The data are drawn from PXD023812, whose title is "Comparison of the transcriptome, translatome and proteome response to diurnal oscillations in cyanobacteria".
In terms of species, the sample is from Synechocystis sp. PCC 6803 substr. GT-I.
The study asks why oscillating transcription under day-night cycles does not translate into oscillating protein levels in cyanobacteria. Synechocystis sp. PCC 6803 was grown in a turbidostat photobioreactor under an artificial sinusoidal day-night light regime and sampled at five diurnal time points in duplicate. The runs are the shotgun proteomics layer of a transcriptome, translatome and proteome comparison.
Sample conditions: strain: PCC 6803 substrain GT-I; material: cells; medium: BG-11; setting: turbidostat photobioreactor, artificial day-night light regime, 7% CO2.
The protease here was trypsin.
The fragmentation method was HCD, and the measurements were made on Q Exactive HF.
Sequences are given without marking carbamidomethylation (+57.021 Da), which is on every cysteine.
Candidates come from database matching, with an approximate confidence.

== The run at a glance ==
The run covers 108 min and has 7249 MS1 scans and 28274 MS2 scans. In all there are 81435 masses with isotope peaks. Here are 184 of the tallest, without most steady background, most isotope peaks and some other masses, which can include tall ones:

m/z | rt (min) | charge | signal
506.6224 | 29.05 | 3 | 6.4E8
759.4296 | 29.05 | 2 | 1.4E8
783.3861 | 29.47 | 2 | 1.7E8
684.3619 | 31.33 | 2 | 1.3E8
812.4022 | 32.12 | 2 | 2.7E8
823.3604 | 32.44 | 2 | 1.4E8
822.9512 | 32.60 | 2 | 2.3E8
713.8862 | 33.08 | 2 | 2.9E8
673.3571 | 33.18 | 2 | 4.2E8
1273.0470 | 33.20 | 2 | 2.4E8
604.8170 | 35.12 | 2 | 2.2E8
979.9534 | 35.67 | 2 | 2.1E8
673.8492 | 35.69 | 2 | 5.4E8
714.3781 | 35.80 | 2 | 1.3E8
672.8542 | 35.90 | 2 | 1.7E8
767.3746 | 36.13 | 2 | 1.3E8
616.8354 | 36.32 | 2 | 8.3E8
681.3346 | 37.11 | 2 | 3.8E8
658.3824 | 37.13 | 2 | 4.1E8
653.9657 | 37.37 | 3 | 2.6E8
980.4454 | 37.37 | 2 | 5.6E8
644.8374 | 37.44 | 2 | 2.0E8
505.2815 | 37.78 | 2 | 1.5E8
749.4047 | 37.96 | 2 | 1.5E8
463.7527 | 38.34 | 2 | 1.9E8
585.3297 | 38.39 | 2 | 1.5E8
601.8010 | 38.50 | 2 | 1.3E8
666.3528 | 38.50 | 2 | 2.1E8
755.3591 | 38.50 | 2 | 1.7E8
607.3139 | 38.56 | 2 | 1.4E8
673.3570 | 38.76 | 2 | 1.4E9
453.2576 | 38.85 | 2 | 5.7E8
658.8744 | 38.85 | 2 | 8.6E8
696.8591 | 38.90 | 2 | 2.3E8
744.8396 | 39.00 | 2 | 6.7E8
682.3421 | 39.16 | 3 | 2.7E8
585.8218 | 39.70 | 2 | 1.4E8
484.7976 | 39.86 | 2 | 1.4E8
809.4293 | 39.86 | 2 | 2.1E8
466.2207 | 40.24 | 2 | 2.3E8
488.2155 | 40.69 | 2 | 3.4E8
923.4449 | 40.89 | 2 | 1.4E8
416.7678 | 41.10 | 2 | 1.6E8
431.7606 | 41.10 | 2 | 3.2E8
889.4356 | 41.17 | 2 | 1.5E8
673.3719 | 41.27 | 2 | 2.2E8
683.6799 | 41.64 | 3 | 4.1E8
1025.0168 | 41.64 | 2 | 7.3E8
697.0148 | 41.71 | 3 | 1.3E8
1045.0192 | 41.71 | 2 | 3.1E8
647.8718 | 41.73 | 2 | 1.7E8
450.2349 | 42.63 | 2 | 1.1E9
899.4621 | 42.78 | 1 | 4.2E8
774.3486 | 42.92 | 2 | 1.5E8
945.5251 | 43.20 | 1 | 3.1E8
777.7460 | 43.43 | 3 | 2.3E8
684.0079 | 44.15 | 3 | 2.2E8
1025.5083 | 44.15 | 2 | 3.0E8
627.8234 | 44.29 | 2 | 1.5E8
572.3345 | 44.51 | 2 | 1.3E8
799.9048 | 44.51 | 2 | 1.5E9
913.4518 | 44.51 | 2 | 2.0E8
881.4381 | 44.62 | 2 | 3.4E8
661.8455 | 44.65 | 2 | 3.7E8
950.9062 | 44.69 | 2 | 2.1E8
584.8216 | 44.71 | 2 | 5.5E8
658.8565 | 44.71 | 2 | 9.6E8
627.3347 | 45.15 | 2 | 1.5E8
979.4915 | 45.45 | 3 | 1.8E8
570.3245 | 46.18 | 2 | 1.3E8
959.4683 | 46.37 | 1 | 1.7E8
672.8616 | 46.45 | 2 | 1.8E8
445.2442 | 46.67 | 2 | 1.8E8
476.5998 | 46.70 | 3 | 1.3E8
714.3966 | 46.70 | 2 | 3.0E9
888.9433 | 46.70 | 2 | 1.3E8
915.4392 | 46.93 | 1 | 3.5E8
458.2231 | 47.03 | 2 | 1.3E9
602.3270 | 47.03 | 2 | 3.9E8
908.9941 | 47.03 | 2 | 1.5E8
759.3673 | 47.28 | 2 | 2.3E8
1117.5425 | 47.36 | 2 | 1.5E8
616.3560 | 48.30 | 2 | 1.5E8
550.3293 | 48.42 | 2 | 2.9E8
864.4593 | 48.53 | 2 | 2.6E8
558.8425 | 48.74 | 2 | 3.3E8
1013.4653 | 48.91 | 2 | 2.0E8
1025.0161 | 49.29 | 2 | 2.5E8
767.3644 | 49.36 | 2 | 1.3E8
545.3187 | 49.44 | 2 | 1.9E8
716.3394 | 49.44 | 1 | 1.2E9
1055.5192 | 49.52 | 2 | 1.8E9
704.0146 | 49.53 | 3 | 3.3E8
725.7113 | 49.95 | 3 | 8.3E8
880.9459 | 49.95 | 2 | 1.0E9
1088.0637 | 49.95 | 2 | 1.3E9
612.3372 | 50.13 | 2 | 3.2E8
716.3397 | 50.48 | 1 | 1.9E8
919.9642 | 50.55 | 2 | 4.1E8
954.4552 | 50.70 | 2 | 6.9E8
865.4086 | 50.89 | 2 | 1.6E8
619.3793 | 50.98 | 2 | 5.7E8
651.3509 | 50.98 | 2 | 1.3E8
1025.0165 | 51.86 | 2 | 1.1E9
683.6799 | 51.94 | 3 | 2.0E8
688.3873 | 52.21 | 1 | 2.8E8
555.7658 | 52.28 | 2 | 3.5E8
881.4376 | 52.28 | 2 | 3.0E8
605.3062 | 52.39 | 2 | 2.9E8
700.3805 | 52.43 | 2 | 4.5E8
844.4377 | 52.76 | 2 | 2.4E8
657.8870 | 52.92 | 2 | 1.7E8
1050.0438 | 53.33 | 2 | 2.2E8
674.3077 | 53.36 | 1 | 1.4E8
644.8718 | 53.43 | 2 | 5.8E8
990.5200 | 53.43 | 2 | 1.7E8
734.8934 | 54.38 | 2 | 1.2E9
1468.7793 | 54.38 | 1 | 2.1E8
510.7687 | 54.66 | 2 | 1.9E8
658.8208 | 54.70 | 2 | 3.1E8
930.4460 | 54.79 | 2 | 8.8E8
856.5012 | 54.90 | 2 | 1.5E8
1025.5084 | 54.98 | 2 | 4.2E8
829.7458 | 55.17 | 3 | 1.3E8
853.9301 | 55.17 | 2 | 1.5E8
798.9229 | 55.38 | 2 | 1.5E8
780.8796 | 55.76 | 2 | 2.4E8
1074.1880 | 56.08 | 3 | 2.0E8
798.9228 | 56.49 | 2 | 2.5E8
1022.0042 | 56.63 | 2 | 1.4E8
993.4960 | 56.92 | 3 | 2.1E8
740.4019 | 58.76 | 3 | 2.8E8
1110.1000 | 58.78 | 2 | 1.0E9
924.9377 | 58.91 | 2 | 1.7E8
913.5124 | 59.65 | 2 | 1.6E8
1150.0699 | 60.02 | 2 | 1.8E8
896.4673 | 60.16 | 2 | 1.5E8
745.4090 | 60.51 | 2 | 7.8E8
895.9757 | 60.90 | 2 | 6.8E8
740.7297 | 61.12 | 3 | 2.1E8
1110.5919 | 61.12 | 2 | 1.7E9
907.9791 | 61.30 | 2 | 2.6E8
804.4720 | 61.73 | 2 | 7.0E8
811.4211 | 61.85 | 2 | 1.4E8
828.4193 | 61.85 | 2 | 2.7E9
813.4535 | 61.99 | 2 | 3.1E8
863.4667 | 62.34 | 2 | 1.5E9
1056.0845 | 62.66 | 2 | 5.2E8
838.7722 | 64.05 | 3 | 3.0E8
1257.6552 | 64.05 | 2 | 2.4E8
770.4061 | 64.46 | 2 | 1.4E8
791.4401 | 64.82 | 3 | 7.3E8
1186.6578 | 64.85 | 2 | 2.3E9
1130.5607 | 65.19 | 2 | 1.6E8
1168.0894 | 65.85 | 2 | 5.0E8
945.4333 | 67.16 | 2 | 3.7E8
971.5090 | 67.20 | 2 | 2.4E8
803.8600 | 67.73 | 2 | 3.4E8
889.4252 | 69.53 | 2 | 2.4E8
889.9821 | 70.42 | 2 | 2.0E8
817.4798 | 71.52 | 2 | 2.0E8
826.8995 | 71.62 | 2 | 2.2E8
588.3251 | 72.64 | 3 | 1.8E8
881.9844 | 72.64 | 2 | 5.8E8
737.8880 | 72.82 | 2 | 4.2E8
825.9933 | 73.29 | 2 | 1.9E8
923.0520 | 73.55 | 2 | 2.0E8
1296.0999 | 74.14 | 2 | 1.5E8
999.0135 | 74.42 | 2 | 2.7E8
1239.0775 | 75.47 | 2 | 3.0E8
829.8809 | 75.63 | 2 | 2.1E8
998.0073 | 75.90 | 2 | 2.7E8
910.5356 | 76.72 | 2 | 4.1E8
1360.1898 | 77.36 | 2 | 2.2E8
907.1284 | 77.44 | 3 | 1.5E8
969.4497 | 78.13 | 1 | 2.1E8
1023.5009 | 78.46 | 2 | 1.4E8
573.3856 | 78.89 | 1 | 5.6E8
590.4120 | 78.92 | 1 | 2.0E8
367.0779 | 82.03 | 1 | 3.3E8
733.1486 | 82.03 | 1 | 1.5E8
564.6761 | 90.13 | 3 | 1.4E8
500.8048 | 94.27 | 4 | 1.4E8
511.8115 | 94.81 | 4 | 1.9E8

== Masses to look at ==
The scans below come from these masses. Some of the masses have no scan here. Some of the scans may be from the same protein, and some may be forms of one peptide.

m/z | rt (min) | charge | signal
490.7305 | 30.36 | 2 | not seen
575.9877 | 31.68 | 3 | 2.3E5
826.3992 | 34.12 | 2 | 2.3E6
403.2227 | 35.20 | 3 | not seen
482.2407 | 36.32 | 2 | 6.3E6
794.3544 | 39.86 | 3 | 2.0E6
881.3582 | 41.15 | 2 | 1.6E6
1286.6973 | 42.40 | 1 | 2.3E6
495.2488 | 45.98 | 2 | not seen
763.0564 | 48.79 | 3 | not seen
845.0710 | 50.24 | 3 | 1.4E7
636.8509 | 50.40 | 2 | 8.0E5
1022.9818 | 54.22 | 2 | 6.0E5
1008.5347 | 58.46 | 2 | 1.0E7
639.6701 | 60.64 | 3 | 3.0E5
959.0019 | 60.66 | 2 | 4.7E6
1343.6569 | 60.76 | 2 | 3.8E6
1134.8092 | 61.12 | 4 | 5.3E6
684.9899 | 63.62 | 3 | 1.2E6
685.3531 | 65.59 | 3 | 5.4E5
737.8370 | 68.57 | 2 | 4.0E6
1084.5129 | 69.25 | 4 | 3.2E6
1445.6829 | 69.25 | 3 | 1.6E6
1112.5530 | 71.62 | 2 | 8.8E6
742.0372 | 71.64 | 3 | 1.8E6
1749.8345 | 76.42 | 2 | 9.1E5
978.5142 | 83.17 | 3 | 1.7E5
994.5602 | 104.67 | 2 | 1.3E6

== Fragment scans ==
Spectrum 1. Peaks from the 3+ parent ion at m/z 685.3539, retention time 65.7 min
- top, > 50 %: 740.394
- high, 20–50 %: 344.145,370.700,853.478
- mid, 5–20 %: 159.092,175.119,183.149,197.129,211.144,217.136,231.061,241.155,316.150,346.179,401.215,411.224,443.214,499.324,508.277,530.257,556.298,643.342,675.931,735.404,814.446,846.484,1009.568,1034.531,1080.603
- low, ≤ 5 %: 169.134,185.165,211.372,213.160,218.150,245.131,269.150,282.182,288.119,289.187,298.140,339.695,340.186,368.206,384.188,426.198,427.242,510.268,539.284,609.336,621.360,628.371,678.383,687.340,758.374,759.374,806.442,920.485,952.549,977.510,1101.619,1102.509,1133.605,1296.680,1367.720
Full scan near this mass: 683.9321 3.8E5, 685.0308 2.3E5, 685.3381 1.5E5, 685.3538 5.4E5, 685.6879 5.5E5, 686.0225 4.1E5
Matched peaks: 175.119 -> y1, 401.215 -> y3, 530.257 -> y4, 643.342 -> y5, 740.394 -> y6, 370.700 -> y6^2, 853.478 -> y7, 427.242 -> y7^2, 952.549 -> y8, 1009.568 -> y9, 1080.603 -> y10, 1296.680 -> y12, 1367.720 -> y13, 231.061 -> b2, 344.145 -> b3, 443.214 -> b4, 556.298 -> b5, 687.340 -> b6, 758.374 -> b7, 1102.509 -> b11, 384.188 -> y3-17, 316.150 -> a3, 183.149 -> int. LP-28, 185.165 -> int. LV-28, 211.144 -> int. LP, 213.160 -> int. LV, 217.136 -> int. IM-28, 245.131 -> int. IM, 288.119 -> int. ASE, 340.186 -> int. PIE
Sequence: DDLVIMASEAGVLPIEPER [high, 99%]
From: Ferredoxin-dependent glutamate synthase 1 (gltB, P55037)

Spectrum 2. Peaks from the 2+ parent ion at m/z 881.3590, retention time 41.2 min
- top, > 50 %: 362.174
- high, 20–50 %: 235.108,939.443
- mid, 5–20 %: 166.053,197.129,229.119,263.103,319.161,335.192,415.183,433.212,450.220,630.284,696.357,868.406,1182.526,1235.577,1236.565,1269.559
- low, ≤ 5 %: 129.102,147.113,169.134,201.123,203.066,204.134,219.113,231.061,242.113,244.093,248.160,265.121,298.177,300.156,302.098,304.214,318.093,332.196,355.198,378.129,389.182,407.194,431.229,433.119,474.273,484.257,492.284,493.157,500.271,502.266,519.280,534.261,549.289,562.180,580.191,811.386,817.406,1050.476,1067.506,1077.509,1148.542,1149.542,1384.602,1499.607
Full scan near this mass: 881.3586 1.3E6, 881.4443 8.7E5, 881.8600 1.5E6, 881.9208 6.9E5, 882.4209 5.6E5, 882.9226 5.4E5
Matched peaks: 147.113 -> y1, 248.160 -> y2, 335.192 -> y3, 450.220 -> y4, 549.289 -> y5, 696.357 -> y6, 811.386 -> y7, 868.406 -> y8, 939.443 -> y9, 1067.506 -> y10, 534.261 -> y10^2, 1182.526 -> y11, 1269.559 -> y12, 1384.602 -> y13, 1499.607 -> y14, 263.103 -> b2, 378.129 -> b3, 493.157 -> b4, 580.191 -> b5, 129.102 -> y1-18, 1050.476 -> y10-17, 562.180 -> b5-18, 235.108 -> a2, 244.093 -> int. AGD, 318.093 -> int. DDS, 362.174 -> int. DFV, 433.119 -> int. DDSN[Deamidated]
Sequence: DFDDSN[Deamidated]QAGDFVDSTK [high, 98%]
From: Sll0529 protein (sll0529, Q55517)

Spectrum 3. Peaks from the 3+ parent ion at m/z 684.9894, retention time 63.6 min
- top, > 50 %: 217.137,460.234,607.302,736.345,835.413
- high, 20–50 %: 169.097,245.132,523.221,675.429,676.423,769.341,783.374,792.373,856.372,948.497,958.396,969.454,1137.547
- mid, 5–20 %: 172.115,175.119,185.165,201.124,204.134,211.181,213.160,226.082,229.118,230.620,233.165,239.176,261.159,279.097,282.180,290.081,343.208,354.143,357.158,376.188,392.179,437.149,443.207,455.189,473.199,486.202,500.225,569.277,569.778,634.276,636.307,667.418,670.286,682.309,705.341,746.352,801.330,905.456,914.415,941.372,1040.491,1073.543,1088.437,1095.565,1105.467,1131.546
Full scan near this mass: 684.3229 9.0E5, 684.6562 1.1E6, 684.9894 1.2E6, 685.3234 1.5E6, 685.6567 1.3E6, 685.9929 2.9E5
Matched peaks: 175.119 -> y1, 460.234 -> y4, 230.620 -> y4^2, 607.302 -> y5, 736.345 -> y6, 835.413 -> y7, 948.497 -> y8, 1095.565 -> y9, 473.199 -> b4, 958.396 -> b8, 1105.467 -> b9, 443.207 -> y4-17, 226.082 -> b2-18, 354.143 -> b3-18, 455.189 -> b4-18, 941.372 -> b8-17, 1088.437 -> b9-17, 357.158 -> int. PVC, 376.188 -> int. VEF, 437.149 -> int. CEF, 486.202 -> int. PVCE, 746.352 -> int. PVCEFL
Sequence: ENQTPVCEFLVEFPGMR [high, 99%]
From: Thylakoid-associated single-stranded DNA-binding protein slr1034 (slr1034, P73145)

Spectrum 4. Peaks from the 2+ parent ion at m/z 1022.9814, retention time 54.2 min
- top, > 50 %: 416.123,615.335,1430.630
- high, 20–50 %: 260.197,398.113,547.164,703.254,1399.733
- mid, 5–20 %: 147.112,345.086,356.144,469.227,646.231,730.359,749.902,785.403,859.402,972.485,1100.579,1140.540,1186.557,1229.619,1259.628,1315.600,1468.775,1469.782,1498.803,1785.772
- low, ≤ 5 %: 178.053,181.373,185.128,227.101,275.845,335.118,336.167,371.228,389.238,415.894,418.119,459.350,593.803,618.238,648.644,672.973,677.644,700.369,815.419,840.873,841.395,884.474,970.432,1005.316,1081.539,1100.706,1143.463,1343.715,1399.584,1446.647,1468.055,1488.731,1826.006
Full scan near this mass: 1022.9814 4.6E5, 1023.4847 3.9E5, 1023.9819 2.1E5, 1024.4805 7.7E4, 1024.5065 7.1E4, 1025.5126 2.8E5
Matched peaks: 147.112 -> y1, 260.197 -> y2, 389.238 -> y3, 615.335 -> y5, 730.359 -> y6, 859.402 -> y7, 972.485 -> y8, 1100.579 -> y9, 1229.619 -> y10, 1399.733 -> y12, 700.369 -> y12^2, 1498.803 -> y13, 749.902 -> y13^2, 815.419 -> y14^2, 345.086 -> b3, 416.123 -> b4, 547.164 -> b5, 646.231 -> b6, 703.254 -> b7, 1186.557 -> b11, 1315.600 -> b12, 1430.630 -> b13, 1785.772 -> b16, 371.228 -> y3-18, 841.395 -> y7-18, 398.113 -> b4-18, 618.238 -> a6, 227.101 -> int. PE, 356.144 -> int. PEE, 469.227 -> int. PEEI
Sequence: CN[Ammonia-loss]SAMVGLEKLEDPEEIK [medium, 70%]
From: Ferredoxin-dependent glutamate synthase 1 (gltB, P55037), if the peptide is right

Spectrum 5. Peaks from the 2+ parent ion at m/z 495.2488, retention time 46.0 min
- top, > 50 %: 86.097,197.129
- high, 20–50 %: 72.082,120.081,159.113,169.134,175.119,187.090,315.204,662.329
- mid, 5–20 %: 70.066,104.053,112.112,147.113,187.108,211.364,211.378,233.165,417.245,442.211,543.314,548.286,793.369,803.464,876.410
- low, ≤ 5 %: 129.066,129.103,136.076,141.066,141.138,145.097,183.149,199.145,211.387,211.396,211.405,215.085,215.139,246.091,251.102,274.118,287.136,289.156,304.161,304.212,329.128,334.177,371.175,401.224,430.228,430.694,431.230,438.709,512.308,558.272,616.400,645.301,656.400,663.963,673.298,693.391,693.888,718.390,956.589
Matched peaks: no ion series assigned
Sequence: unidentified

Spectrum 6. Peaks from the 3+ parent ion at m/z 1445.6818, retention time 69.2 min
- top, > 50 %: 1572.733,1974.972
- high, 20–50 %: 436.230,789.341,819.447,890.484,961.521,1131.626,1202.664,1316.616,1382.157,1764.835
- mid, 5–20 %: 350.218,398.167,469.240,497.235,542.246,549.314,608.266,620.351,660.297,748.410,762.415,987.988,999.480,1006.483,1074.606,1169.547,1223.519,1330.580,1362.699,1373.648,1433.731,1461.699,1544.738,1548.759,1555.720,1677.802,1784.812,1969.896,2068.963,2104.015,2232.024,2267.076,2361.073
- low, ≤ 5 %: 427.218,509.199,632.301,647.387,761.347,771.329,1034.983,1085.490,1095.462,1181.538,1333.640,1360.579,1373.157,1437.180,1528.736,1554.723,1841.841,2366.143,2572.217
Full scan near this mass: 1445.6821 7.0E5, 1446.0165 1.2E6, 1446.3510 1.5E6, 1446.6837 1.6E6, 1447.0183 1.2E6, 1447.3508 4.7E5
Matched peaks: 436.230 -> y4, 549.314 -> y5, 620.351 -> y6, 748.410 -> y7, 819.447 -> y8, 890.484 -> y9, 961.521 -> y10, 1074.606 -> y11, 1131.626 -> y12, 1202.664 -> y13, 1362.699 -> y14, 1433.731 -> y15, 1548.759 -> y16, 1677.802 -> y17, 1764.835 -> y18, 1974.972 -> y20, 987.988 -> y20^2, 2104.015 -> y21, 2267.076 -> y22, 2366.143 -> y23, 1333.640 -> y26^2, 1382.157 -> y27^2, 350.218 -> b3, 647.387 -> b6, 762.415 -> b7, 1006.483 -> b9, 1169.547 -> b10, 1316.616 -> b11, 1572.733 -> b13, 1784.812 -> b15, 1841.841 -> b16, 1969.896 -> b17, 2068.963 -> b18, 1034.983 -> b18^2, 2232.024 -> b19, 2361.073 -> b20, 1373.157 -> y27-18^2, 1373.648 -> y27-17^2, 1437.180 -> y28-18^2, 1554.723 -> b13-18, 1555.720 -> b13-17, 1544.738 -> a13, 398.167 -> int. QPN[Deamidated]G, 427.218 -> int. EPLS, 497.235 -> int. PN[Deamidated]GQV, 542.246 -> int. PTVDE, 660.297 -> int. PN[Deamidated]GQVY
Sequence: IVHPTVDEDYFQQPN[Deamidated]GQVYEPLSEDACAGLAAAQALFGGR [high, 98%]
From: Sll0529 protein (sll0529, Q55517)

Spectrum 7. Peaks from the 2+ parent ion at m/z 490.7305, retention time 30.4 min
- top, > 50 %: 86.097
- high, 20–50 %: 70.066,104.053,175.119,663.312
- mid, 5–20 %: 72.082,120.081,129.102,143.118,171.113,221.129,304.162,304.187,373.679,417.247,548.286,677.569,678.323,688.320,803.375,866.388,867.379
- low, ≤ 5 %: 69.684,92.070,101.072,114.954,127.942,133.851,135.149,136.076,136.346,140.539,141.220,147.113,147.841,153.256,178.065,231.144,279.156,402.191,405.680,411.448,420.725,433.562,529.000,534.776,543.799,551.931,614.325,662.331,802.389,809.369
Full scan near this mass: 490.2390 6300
Matched peaks: 175.119 -> y1, 304.162 -> y2, 417.247 -> y3, 548.286 -> y4, 663.312 -> y5, 405.680 -> y6^2, 171.113 -> b2, 373.679 -> y6-64^2, 803.375 -> y7-64, 143.118 -> a2, 86.097 -> Imm-L/I, 104.053 -> Imm-M
Sequence: LGM[Oxidation]N[Deamidated]MIER [high, 98%]
From: Thylakoid-associated single-stranded DNA-binding protein slr1034 (slr1034, P73145)

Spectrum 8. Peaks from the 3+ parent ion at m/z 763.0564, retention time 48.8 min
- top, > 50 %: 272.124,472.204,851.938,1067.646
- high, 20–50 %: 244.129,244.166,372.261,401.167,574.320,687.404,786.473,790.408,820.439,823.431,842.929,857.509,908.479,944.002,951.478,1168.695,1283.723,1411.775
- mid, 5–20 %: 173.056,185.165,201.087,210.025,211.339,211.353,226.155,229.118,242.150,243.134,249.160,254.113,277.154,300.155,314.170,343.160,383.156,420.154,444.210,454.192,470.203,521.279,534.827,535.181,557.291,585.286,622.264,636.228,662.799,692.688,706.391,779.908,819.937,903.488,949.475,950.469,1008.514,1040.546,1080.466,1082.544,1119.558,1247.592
Matched peaks: 244.166 -> y2, 372.261 -> y3, 574.320 -> y5, 687.404 -> y6, 786.473 -> y7, 857.509 -> y8, 1067.646 -> y10, 1168.695 -> y11, 1283.723 -> y12, 1411.775 -> y14, 706.391 -> y14^2, 779.908 -> y15^2, 823.431 -> y16^2, 851.938 -> y17^2, 908.479 -> y18^2, 944.002 -> y19^2, 1008.514 -> y20^2, 173.056 -> b2, 272.124 -> b3, 401.167 -> b4, 472.204 -> b5, 585.286 -> b6, 226.155 -> y2-18, 557.291 -> y5-17, 819.937 -> y17-64^2, 842.929 -> y17-18^2, 254.113 -> b3-18, 383.156 -> b4-18, 454.192 -> b5-18, 244.129 -> a3, 444.210 -> a5, 201.087 -> int. EA, 229.118 -> int. VE, 242.150 -> int. AIG, 300.155 -> int. VEA, 314.170 -> int. EAI, 820.439 -> y17-64^2 iso1
Sequence: DGVEAIGSM[Oxidation]GADTPLAVLSDKPK [high, 99%]
From: Ferredoxin-dependent glutamate synthase 1 (gltB, P55037)

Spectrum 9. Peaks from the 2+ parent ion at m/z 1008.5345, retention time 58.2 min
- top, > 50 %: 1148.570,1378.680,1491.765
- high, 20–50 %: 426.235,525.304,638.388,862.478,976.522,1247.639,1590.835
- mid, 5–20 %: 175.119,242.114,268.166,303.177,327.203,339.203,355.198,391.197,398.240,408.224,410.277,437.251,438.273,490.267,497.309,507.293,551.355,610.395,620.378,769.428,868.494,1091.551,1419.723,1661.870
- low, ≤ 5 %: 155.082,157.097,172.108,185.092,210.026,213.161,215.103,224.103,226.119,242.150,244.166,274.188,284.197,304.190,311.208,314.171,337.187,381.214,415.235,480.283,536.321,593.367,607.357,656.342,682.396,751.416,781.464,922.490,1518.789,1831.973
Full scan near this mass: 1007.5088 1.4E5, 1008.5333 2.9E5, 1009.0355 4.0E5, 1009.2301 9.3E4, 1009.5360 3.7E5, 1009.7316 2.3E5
Matched peaks: 175.119 -> y1, 274.188 -> y2, 437.251 -> y3, 536.321 -> y4, 607.357 -> y5, 862.478 -> y8, 976.522 -> y9, 1091.551 -> y10, 1148.570 -> y11, 1247.639 -> y12, 1378.680 -> y13, 1491.765 -> y14, 1590.835 -> y15, 1661.870 -> y16, 1831.973 -> y18, 185.092 -> b2, 242.114 -> b3, 355.198 -> b4, 426.235 -> b5, 525.304 -> b6, 638.388 -> b7, 769.428 -> b8, 868.494 -> b9, 224.103 -> b3-18, 337.187 -> b4-18, 408.224 -> b5-18, 507.293 -> b6-18, 620.378 -> b7-18, 751.416 -> b8-18, 157.097 -> a2, 327.203 -> a4, 398.240 -> a5, 497.309 -> a6, 610.395 -> a7, 155.082 -> int. PG, 213.161 -> int. VL, 242.150 -> int. GLA, 268.166 -> int. PGL, 284.197 -> int. LAV, 339.203 -> int. PGLA, 415.235 -> int. AVLM, 438.273 -> int. PGLAV, 551.355 -> int. PGLAVL
Sequence: SPGLAVLMVGDNPASAVYVR [high, 99%]
From: Bifunctional protein FolD (folD, Q55626)

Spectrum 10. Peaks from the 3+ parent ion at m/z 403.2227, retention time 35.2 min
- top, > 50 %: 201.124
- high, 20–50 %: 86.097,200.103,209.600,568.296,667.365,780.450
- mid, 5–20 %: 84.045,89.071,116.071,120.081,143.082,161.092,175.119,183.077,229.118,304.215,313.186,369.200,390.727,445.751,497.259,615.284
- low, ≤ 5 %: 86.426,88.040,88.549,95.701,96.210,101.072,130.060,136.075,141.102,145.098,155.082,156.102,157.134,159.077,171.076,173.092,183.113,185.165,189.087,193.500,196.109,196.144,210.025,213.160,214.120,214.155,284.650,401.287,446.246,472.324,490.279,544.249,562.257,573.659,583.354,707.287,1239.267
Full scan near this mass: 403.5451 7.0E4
Matched peaks: 175.119 -> y1, 369.200 -> y3, 497.259 -> y4, 568.296 -> y5, 284.650 -> y5^2, 667.365 -> y6, 780.450 -> y7, 390.727 -> y7^2, 490.279 -> y9^2, 229.118 -> b2, 446.246 -> y8-17^2, 88.040 -> a1, 201.124 -> a2, 185.165 -> int. LV-28, 200.103 -> int. AQ, 213.160 -> int. LV, 313.186 -> int. IAQ, 84.045 -> Imm-Q-17, 86.097 -> Imm-L/I, 101.072 -> Imm-Q
Sequence: DIAQLVAQGHR [high, 99%]
From: Bifunctional protein FolD (folD, Q55626)

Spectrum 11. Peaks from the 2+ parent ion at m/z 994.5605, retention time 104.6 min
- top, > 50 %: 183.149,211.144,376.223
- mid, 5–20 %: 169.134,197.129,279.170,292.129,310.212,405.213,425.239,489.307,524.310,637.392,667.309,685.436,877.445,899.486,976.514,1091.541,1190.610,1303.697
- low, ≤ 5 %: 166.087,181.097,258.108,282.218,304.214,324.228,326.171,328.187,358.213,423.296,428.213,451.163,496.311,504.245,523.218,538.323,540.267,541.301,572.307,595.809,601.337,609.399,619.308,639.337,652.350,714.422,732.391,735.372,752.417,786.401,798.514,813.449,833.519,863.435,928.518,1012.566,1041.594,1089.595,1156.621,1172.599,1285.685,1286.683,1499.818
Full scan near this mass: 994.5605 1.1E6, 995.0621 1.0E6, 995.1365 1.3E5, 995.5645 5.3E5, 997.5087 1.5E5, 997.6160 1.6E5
Matched peaks: no ion series assigned
Sequence: no reliable match

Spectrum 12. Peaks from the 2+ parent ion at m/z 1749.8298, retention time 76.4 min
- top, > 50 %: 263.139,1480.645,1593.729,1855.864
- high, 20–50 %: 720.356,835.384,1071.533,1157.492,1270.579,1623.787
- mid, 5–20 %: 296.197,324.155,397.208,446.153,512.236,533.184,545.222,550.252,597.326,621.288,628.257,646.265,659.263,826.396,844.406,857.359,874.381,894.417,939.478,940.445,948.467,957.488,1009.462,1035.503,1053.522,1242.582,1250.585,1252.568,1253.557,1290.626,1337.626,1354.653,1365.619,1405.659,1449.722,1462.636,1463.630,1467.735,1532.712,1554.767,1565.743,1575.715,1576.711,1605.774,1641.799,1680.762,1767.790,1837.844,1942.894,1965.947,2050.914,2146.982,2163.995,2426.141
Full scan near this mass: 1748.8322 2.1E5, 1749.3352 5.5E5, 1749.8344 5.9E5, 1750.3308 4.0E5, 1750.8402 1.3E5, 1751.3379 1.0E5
Matched peaks: 263.139 -> y2, 1532.712 -> y14, 1855.864 -> y17, 1942.894 -> y18, 2426.141 -> y23, 844.406 -> b9, 957.488 -> b10, 1071.533 -> b11, 1354.653 -> b14, 1467.735 -> b15, 1554.767 -> b16, 1641.799 -> b17, 1837.844 -> y17-18, 296.197 -> b3-18, 597.326 -> b6-18, 826.396 -> b9-18, 939.478 -> b10-18, 1053.522 -> b11-18, 1337.626 -> b14-17, 1449.722 -> b15-18, 1623.787 -> b17-18, 324.155 -> int. PPE, 397.208 -> int. PGEL, 446.153 -> int. NTDD, 512.236 -> int. PEAVD, 550.252 -> int. PPEPE, 621.288 -> int. PPEPEA
Sequence: ISLVDSGN[Deamidated]GINPGELSSPPEPEAVDLSNTDDIPF isolated at M+2 [fairly high, 90%]
From: Thylakoid-associated single-stranded DNA-binding protein slr1034 (slr1034, P73145)

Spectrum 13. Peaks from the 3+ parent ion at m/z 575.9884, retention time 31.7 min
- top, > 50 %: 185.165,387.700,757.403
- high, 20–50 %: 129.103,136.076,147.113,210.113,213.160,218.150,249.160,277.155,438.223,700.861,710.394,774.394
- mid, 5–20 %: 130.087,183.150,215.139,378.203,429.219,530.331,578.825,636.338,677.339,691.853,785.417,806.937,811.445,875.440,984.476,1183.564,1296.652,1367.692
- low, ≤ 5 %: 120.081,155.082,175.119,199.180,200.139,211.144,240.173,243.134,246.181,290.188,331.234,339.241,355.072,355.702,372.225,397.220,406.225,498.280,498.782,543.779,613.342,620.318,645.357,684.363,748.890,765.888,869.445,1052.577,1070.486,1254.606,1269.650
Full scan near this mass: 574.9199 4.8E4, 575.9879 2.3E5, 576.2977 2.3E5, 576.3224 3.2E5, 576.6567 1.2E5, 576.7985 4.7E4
Matched peaks: 147.113 -> y1, 218.150 -> y2, 331.234 -> y3, 530.331 -> y6, 645.357 -> y7, 578.825 -> y11^2, 636.338 -> y12^2, 700.861 -> y13^2, 757.403 -> y14^2, 806.937 -> y15^2, 213.160 -> b2, 129.103 -> y1-18, 130.087 -> y1-17, 200.139 -> y2-18, 691.853 -> y13-18^2, 748.890 -> y14-17^2, 185.165 -> a2, 215.139 -> int. IE-28, 243.134 -> int. IE
Sequence: IVIEN[Deamidated]QQVRN[Deamidated]GAAIAK [high, 98%]
From: Uncharacterized protein sll0103 (sll0103, Q55874)

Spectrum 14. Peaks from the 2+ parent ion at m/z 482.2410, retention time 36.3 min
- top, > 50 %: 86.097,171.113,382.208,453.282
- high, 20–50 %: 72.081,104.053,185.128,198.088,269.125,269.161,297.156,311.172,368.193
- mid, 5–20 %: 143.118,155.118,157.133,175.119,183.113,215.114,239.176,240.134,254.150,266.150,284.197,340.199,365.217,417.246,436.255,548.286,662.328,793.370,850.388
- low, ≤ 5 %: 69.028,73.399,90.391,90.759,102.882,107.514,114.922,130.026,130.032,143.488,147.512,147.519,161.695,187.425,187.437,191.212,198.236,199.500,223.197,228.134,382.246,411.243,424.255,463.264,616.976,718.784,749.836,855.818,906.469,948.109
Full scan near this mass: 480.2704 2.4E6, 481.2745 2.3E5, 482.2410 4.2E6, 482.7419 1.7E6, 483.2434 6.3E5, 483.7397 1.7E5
Relative to scan 7, this peptide measures about 16.98 Da lighter. Recurring here: scan 7's b2, y1, y3 and y4.
Matched peaks: 175.119 -> y1, 417.246 -> y3, 548.286 -> y4, 662.328 -> y5, 793.370 -> y6, 850.388 -> y7, 171.113 -> b2, 143.118 -> a2, 86.097 -> Imm-L/I, 104.053 -> Imm-M
Sequence: LGMNMIER [high, 99%]
From: Thylakoid-associated single-stranded DNA-binding protein slr1034 (slr1034, P73145)

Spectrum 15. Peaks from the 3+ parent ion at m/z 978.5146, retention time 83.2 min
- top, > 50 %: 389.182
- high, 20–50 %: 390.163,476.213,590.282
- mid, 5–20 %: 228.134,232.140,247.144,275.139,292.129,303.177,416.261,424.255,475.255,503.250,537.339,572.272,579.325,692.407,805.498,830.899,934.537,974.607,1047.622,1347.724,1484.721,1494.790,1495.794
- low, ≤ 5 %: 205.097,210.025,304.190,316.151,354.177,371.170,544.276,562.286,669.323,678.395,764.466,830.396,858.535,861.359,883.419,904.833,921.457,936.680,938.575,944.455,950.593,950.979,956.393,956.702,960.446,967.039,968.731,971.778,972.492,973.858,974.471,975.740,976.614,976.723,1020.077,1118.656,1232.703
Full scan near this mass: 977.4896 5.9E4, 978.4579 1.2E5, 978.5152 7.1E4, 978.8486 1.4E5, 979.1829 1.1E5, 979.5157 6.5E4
Matched peaks: 232.140 -> y2, 303.177 -> y3, 416.261 -> y4, 579.325 -> y5, 692.407 -> y6, 805.498 -> y7, 934.537 -> y8, 1047.622 -> y9, 1118.656 -> y10, 1232.703 -> y11, 1347.724 -> y12, 1494.790 -> y13, 228.134 -> b2, 424.255 -> b4, 537.339 -> b5, 764.466 -> b7, 1495.794 -> y13 iso1
Sequence: VQPVINIDGSDSTIFDNALELLYLAGR [high, 99%]
From: Ferredoxin-dependent glutamate synthase 1 (gltB, P55037)

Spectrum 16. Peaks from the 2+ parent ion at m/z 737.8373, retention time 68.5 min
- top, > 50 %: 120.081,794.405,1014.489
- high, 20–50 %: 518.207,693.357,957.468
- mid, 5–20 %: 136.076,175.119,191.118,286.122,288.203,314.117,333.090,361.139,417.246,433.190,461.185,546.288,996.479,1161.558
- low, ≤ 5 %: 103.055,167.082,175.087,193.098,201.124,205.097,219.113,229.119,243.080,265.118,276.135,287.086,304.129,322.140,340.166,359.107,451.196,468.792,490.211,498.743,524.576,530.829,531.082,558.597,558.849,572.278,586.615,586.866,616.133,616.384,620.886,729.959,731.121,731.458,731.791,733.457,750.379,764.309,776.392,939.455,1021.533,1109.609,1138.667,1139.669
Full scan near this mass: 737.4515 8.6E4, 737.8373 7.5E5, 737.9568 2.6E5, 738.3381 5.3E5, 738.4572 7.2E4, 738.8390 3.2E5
Matched peaks: 175.119 -> y1, 288.203 -> y2, 417.246 -> y3, 546.288 -> y4, 693.357 -> y5, 794.405 -> y6, 957.468 -> y7, 1014.489 -> y8, 1161.558 -> y9, 243.080 -> b2, 314.117 -> b3, 461.185 -> b4, 518.207 -> b5, 776.392 -> y6-18, 939.455 -> y7-18, 996.479 -> y8-18, 498.743 -> y8-18^2, 572.278 -> y9-18^2, 764.309 -> b7-18, 286.122 -> a3, 433.190 -> a4, 490.211 -> a5, 191.118 -> int. AF-28, 205.097 -> int. FG, 219.113 -> int. AF, 265.118 -> int. YT, 276.135 -> int. AFG, 304.129 -> int. GYT-18, 322.140 -> int. GYT, 120.081 -> Imm-F, 136.076 -> Imm-Y
Sequence: [Gln->pyro-Glu]-QMAFGYTFEELR [high, 99%]
From: Ferredoxin-dependent glutamate synthase 1 (gltB, P55037)

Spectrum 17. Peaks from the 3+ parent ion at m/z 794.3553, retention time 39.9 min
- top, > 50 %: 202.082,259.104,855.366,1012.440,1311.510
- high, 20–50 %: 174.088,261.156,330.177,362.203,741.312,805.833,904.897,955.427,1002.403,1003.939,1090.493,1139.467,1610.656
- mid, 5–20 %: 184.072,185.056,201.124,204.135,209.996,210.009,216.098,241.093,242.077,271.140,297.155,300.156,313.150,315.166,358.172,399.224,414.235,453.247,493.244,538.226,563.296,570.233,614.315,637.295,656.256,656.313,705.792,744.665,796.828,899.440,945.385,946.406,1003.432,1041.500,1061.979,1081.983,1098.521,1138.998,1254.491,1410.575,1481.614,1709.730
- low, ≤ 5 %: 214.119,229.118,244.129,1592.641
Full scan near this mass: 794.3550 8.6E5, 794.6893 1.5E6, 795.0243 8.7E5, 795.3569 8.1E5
Matched peaks: 204.135 -> y2, 261.156 -> y3, 362.203 -> y4, 493.244 -> y5, 656.313 -> y6, 945.385 -> y8, 1002.403 -> y9, 1139.467 -> y10, 570.233 -> y10^2, 1254.491 -> y11, 1311.510 -> y12, 656.256 -> y12^2, 1410.575 -> y13, 705.792 -> y13^2, 1481.614 -> y14, 741.312 -> y14^2, 1610.656 -> y15, 805.833 -> y15^2, 1709.730 -> y16, 855.366 -> y16^2, 904.897 -> y17^2, 955.427 -> y18^2, 1012.440 -> y19^2, 1061.979 -> y20^2, 1090.493 -> y21^2, 202.082 -> b2, 259.104 -> b3, 358.172 -> b4, 244.129 -> y3-17, 1592.641 -> y15-18, 796.828 -> y15-18^2, 1003.432 -> y19-18^2, 1003.939 -> y19-17^2, 1081.983 -> y21-17^2, 184.072 -> b2-18, 185.056 -> b2-17, 241.093 -> b3-18, 242.077 -> b3-17, 174.088 -> a2, 330.177 -> a4, 201.124 -> int. TV, 214.119 -> int. VN, 216.098 -> int. NT, 229.118 -> int. VE, 271.140 -> int. GVN, 297.155 -> int. VNT-18, 300.156 -> int. VEA, 315.166 -> int. VNT, 399.224 -> int. VVEA, 414.235 -> int. VNTV
Sequence: NSGVNTVVEAVGDHGCEYMTGGK [high, 99%]
From: Ferredoxin-dependent glutamate synthase 1 (gltB, P55037)

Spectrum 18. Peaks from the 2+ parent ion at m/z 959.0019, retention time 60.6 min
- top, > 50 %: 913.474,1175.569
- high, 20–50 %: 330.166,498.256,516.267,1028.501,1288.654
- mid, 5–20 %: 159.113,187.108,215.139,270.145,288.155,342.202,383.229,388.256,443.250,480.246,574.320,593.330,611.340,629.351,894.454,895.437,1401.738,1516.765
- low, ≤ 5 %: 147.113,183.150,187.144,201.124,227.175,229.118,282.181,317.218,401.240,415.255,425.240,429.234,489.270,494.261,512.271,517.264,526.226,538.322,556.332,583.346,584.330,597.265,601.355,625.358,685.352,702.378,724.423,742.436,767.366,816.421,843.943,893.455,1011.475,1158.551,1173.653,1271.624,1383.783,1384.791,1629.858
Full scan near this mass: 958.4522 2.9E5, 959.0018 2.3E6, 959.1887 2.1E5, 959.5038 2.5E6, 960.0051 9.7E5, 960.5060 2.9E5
Matched peaks: 147.113 -> y1, 317.218 -> y3, 388.256 -> y4, 574.320 -> y6, 702.378 -> y7, 816.421 -> y8, 913.474 -> y9, 1028.501 -> y10, 1175.569 -> y11, 1288.654 -> y12, 1401.738 -> y13, 1516.765 -> y14, 1629.858 -> y15, 187.108 -> b2, 288.155 -> b3, 401.240 -> b4, 516.267 -> b5, 629.351 -> b6, 742.436 -> b7, 685.352 -> y7-17, 1011.475 -> y10-17, 1158.551 -> y11-17, 1271.624 -> y12-17, 270.145 -> b3-18, 383.229 -> b4-18, 498.256 -> b5-18, 611.340 -> b6-18, 724.423 -> b7-18, 159.113 -> a2, 601.355 -> a6, 187.144 -> int. TL-28, 201.124 -> int. VT, 215.139 -> int. TL, 227.175 -> int. IL, 229.118 -> int. LD, 330.166 -> int. TLD, 342.202 -> int. LDI, 429.234 -> int. VTLD, 443.250 -> int. TLDI, 489.270 -> int. DILF, 526.226 -> int. PNQGE, 597.265 -> int. PNQGEA
Sequence: SVTLDILFDPNQGEAGLK [high, 99%]
From: Ferredoxin-dependent glutamate synthase 1 (gltB, P55037)

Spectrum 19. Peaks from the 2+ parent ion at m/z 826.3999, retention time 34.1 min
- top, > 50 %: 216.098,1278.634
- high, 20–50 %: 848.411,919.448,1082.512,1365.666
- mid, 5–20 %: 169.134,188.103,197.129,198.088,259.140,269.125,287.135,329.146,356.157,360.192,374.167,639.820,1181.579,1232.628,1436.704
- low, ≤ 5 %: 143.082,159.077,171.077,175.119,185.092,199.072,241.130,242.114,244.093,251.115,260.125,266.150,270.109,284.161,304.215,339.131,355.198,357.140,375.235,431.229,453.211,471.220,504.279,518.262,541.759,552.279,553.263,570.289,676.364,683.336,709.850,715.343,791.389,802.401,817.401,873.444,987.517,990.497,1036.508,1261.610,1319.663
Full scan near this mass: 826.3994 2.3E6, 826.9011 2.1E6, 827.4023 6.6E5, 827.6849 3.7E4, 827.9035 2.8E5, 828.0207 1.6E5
Matched peaks: no ion series assigned
Sequence: unassigned

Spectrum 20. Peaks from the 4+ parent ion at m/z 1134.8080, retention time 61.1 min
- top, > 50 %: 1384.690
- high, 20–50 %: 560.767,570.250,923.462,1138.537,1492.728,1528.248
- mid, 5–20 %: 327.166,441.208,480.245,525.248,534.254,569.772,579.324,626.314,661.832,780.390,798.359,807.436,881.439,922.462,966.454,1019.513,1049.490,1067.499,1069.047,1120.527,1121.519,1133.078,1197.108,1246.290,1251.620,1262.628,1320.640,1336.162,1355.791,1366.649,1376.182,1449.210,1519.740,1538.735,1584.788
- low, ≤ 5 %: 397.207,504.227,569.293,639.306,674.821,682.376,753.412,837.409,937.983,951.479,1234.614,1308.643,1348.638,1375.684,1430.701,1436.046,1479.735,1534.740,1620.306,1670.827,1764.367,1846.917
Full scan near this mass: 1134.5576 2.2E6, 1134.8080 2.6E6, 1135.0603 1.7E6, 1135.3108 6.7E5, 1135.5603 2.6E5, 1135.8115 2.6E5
Matched peaks: 579.324 -> y4, 807.436 -> y6, 922.462 -> y7, 1138.537 -> y9, 569.772 -> y9^2, 1251.620 -> y10, 626.314 -> y10^2, 1308.643 -> y11, 1534.740 -> y13, 881.439 -> y15^2, 937.983 -> y16^2, 1019.513 -> y17^2, 1069.047 -> y18^2, 1133.078 -> y19^2, 1197.108 -> y20^2, 1262.628 -> y21^2, 1336.162 -> y22^2, 1384.690 -> y23^2, 923.462 -> y23^3, 1449.210 -> y24^2, 1492.728 -> y25^2, 1528.248 -> y26^2, 1584.788 -> y27^2, 1620.306 -> y28^2, 1670.827 -> y29^2, 1246.290 -> y33^3, 1436.046 -> y38^3, 798.359 -> b7, 1366.649 -> b13, 1479.735 -> b14, 1120.527 -> y9-18, 1121.519 -> y9-17, 560.767 -> y9-18^2, 837.409 -> y14-17^2, 1375.684 -> y23-18^2, 1376.182 -> y23-17^2, 1519.740 -> y26-17^2, 1348.638 -> b13-18, 327.166 -> int. PTQ, 397.207 -> int. EPLG, 441.208 -> int. PTQN, 504.227 -> int. PFMQ, 569.293 -> int. PLGETA, 570.250 -> int. PTQNE
Sequence: DIPTQNEPLGETAIASEPFMQQVYIARPEGLTDDLDFERK isolated at M+2 [high, 99%]
From: Ferredoxin-dependent glutamate synthase 1 (gltB, P55037)

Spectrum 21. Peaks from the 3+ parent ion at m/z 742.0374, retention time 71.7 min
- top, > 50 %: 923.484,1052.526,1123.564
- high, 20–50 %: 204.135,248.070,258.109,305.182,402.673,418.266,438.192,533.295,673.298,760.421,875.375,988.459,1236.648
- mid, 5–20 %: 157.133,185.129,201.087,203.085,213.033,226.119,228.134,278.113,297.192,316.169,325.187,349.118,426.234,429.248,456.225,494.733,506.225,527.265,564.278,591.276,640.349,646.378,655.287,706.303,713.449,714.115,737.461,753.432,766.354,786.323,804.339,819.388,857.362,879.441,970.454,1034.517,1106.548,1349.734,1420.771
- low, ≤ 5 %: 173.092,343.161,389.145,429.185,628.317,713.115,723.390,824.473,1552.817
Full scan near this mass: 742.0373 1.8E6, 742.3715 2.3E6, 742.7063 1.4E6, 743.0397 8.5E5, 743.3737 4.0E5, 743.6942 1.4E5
Matched peaks: 204.135 -> y2, 305.182 -> y3, 418.266 -> y4, 533.295 -> y5, 646.378 -> y6, 760.421 -> y7, 923.484 -> y8, 1052.526 -> y9, 1123.564 -> y10, 1236.648 -> y11, 1349.734 -> y12, 1420.771 -> y13, 248.070 -> b2, 349.118 -> b3, 673.298 -> b7, 804.339 -> b8, 875.375 -> b9, 988.459 -> b10, 1034.517 -> y9-18, 655.287 -> b7-18, 786.323 -> b8-18, 857.362 -> b9-18, 970.454 -> b10-18, 157.133 -> int. AL-28, 173.092 -> int. AE-28, 185.129 -> int. AL, 201.087 -> int. AE, 203.085 -> int. MA, 226.119 -> int. PAG, 228.134 -> int. NL, 278.113 -> int. YN, 316.169 -> int. MAL, 325.187 -> int. PAGV, 343.161 -> int. NLD, 456.225 -> int. PAGVM, 506.225 -> int. YNLD, 527.265 -> int. PAGVMA
Sequence: SCTPAGVMALLAEYNLDLTGK [high, 99%]
From: Bifunctional protein FolD (folD, Q55626)

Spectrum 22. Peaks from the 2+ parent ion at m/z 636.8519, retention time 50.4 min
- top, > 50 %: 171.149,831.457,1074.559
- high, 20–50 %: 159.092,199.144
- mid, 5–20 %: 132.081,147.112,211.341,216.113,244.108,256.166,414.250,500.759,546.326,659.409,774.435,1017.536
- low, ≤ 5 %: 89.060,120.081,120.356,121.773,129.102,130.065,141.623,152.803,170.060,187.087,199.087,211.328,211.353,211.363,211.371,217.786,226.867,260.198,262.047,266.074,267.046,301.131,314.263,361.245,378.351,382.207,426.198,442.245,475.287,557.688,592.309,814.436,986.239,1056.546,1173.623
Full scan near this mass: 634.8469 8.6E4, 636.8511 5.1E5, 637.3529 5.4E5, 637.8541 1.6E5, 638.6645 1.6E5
Matched peaks: 147.112 -> y1, 260.198 -> y2, 361.245 -> y3, 475.287 -> y4, 546.326 -> y5, 659.409 -> y6, 774.435 -> y7, 831.457 -> y8, 1017.536 -> y9, 1074.559 -> y10, 1173.623 -> y11, 199.144 -> b2, 256.166 -> b3, 442.245 -> b4, 129.102 -> y1-18, 814.436 -> y8-17, 500.759 -> y9-17^2, 1056.546 -> y10-18, 171.149 -> a2, 414.250 -> a4, 216.113 -> int. GW-28, 244.108 -> int. GW, 301.131 -> int. GWG, 159.092 -> Imm-W
Sequence: VVGWGN[Deamidated]LANTIK [high, 99%]
From: Thylakoid-associated single-stranded DNA-binding protein slr1034 (slr1034, P73145)

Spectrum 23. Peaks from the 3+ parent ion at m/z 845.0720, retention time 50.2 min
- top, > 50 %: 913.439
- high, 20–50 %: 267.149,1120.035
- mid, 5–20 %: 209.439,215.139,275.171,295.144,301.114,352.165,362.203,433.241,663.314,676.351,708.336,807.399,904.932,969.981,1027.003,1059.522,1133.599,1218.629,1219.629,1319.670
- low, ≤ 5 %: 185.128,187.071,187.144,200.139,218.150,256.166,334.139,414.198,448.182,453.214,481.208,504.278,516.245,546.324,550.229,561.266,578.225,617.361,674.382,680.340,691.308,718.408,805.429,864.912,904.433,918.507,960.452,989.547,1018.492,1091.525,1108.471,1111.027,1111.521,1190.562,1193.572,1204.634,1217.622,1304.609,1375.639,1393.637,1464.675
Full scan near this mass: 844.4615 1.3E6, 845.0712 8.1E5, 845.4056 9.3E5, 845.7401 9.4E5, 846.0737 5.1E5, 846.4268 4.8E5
Matched peaks: 218.150 -> y2, 275.171 -> y3, 362.203 -> y4, 433.241 -> y5, 546.324 -> y6, 617.361 -> y7, 718.408 -> y8, 676.351 -> y13^2, 807.399 -> y15^2, 864.912 -> y16^2, 913.439 -> y17^2, 969.981 -> y18^2, 1027.003 -> y19^2, 1091.525 -> y20^2, 1120.035 -> y21^2, 1193.572 -> y22^2, 295.144 -> b2, 352.165 -> b3, 481.208 -> b4, 708.336 -> b6, 200.139 -> y2-18, 904.433 -> y17-18^2, 904.932 -> y17-17^2, 1018.492 -> y19-17^2, 1111.027 -> y21-18^2, 1111.521 -> y21-17^2, 578.225 -> b5-17, 691.308 -> b6-17, 267.149 -> a2, 453.214 -> a4, 680.340 -> a6, 185.128 -> int. AI, 187.071 -> int. GE, 256.166 -> int. AIA, 301.114 -> int. GEN, 334.139 -> int. FGE, 414.198 -> int. GENL, 448.182 -> int. FGEN
Sequence: FFGENLPDFDRYGQETAIASGAK [high, 99%]
From: Sll0529 protein (sll0529, Q55517)

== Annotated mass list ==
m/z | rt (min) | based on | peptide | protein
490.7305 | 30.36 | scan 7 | LGM[Oxidation]N[Deamidated]MIER | slr1034
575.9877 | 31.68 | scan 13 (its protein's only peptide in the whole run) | IVIEN[Deamidated]QQVRN[Deamidated]GAAIAK | sll0103 (rests on one peptide)
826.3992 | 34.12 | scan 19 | unknown | -
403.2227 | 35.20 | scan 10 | DIAQLVAQGHR | folD
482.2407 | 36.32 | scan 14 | LGMNMIER | slr1034
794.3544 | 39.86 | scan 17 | NSGVNTVVEAVGDHGCEYMTGGK | gltB
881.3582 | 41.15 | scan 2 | DFDDSN[Deamidated]QAGDFVDSTK | Sll0529 protein (Q55517)
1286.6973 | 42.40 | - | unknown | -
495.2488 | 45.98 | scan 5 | unknown | -
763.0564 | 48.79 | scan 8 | DGVEAIGSM[Oxidation]GADTPLAVLSDKPK | gltB
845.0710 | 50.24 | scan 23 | FFGENLPDFDRYGQETAIASGAK | Sll0529 protein (Q55517)
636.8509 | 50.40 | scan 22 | VVGWGN[Deamidated]LANTIK | slr1034
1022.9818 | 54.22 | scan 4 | CN[Ammonia-loss]SAMVGLEKLEDPEEIK (uncertain) | gltB, if the peptide is right
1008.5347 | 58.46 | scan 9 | SPGLAVLMVGDNPASAVYVR | folD
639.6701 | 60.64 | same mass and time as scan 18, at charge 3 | SVTLDILFDPNQGEAGLK | gltB
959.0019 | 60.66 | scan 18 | SVTLDILFDPNQGEAGLK | gltB
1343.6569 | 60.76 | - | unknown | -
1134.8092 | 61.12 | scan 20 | DIPTQNEPLGETAIASEPFMQQVYIARPEGLTDDLDFERK isolated at M+2 | gltB
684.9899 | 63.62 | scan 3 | ENQTPVCEFLVEFPGMR | slr1034
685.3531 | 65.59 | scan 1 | DDLVIMASEAGVLPIEPER | gltB
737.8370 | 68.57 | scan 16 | [Gln->pyro-Glu]-QMAFGYTFEELR | gltB
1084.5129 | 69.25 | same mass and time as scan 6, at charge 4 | IVHPTVDEDYFQQPN[Deamidated]GQVYEPLSEDACAGLAAAQALFGGR | Sll0529 protein (Q55517)
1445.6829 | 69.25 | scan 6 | IVHPTVDEDYFQQPN[Deamidated]GQVYEPLSEDACAGLAAAQALFGGR | Sll0529 protein (Q55517)
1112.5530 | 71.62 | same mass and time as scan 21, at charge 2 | SCTPAGVMALLAEYNLDLTGK | folD
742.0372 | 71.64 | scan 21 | SCTPAGVMALLAEYNLDLTGK | folD
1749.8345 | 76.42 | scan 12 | ISLVDSGN[Deamidated]GINPGELSSPPEPEAVDLSNTDDIPF isolated at M+2 | slr1034
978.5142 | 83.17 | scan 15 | VQPVINIDGSDSTIFDNALELLYLAGR | gltB
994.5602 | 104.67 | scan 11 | unknown | -

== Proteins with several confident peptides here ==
- Scans 1, 8, 15, 16, 17, 18 and 20: 7 peptides of Ferredoxin-dependent glutamate synthase 1 (gltB, P55037). These scans cover residues 151-190, 307-333, 404-422, 492-503, 512-534, 609-626 and 1400-1422 of its 1550 residues. Scan 4 may belong here too.
- Scans 2, 6 and 23: 3 peptides of Sll0529 protein (sll0529, Q55517). These scans cover residues 16-38, 250-265 and 428-467 of its 731 residues.
- Scans 3, 7, 12, 14 and 22: 4 peptides of Thylakoid-associated single-stranded DNA-binding protein slr1034 (slr1034, P73145). These scans cover residues 21-37, 47-58, 73-80 and 96-129 of its 129 residues.
- Scans 9, 10 and 21: 3 peptides of Bifunctional protein FolD (folD, Q55626). These scans cover residues 27-57 and 145-165 of its 294 residues.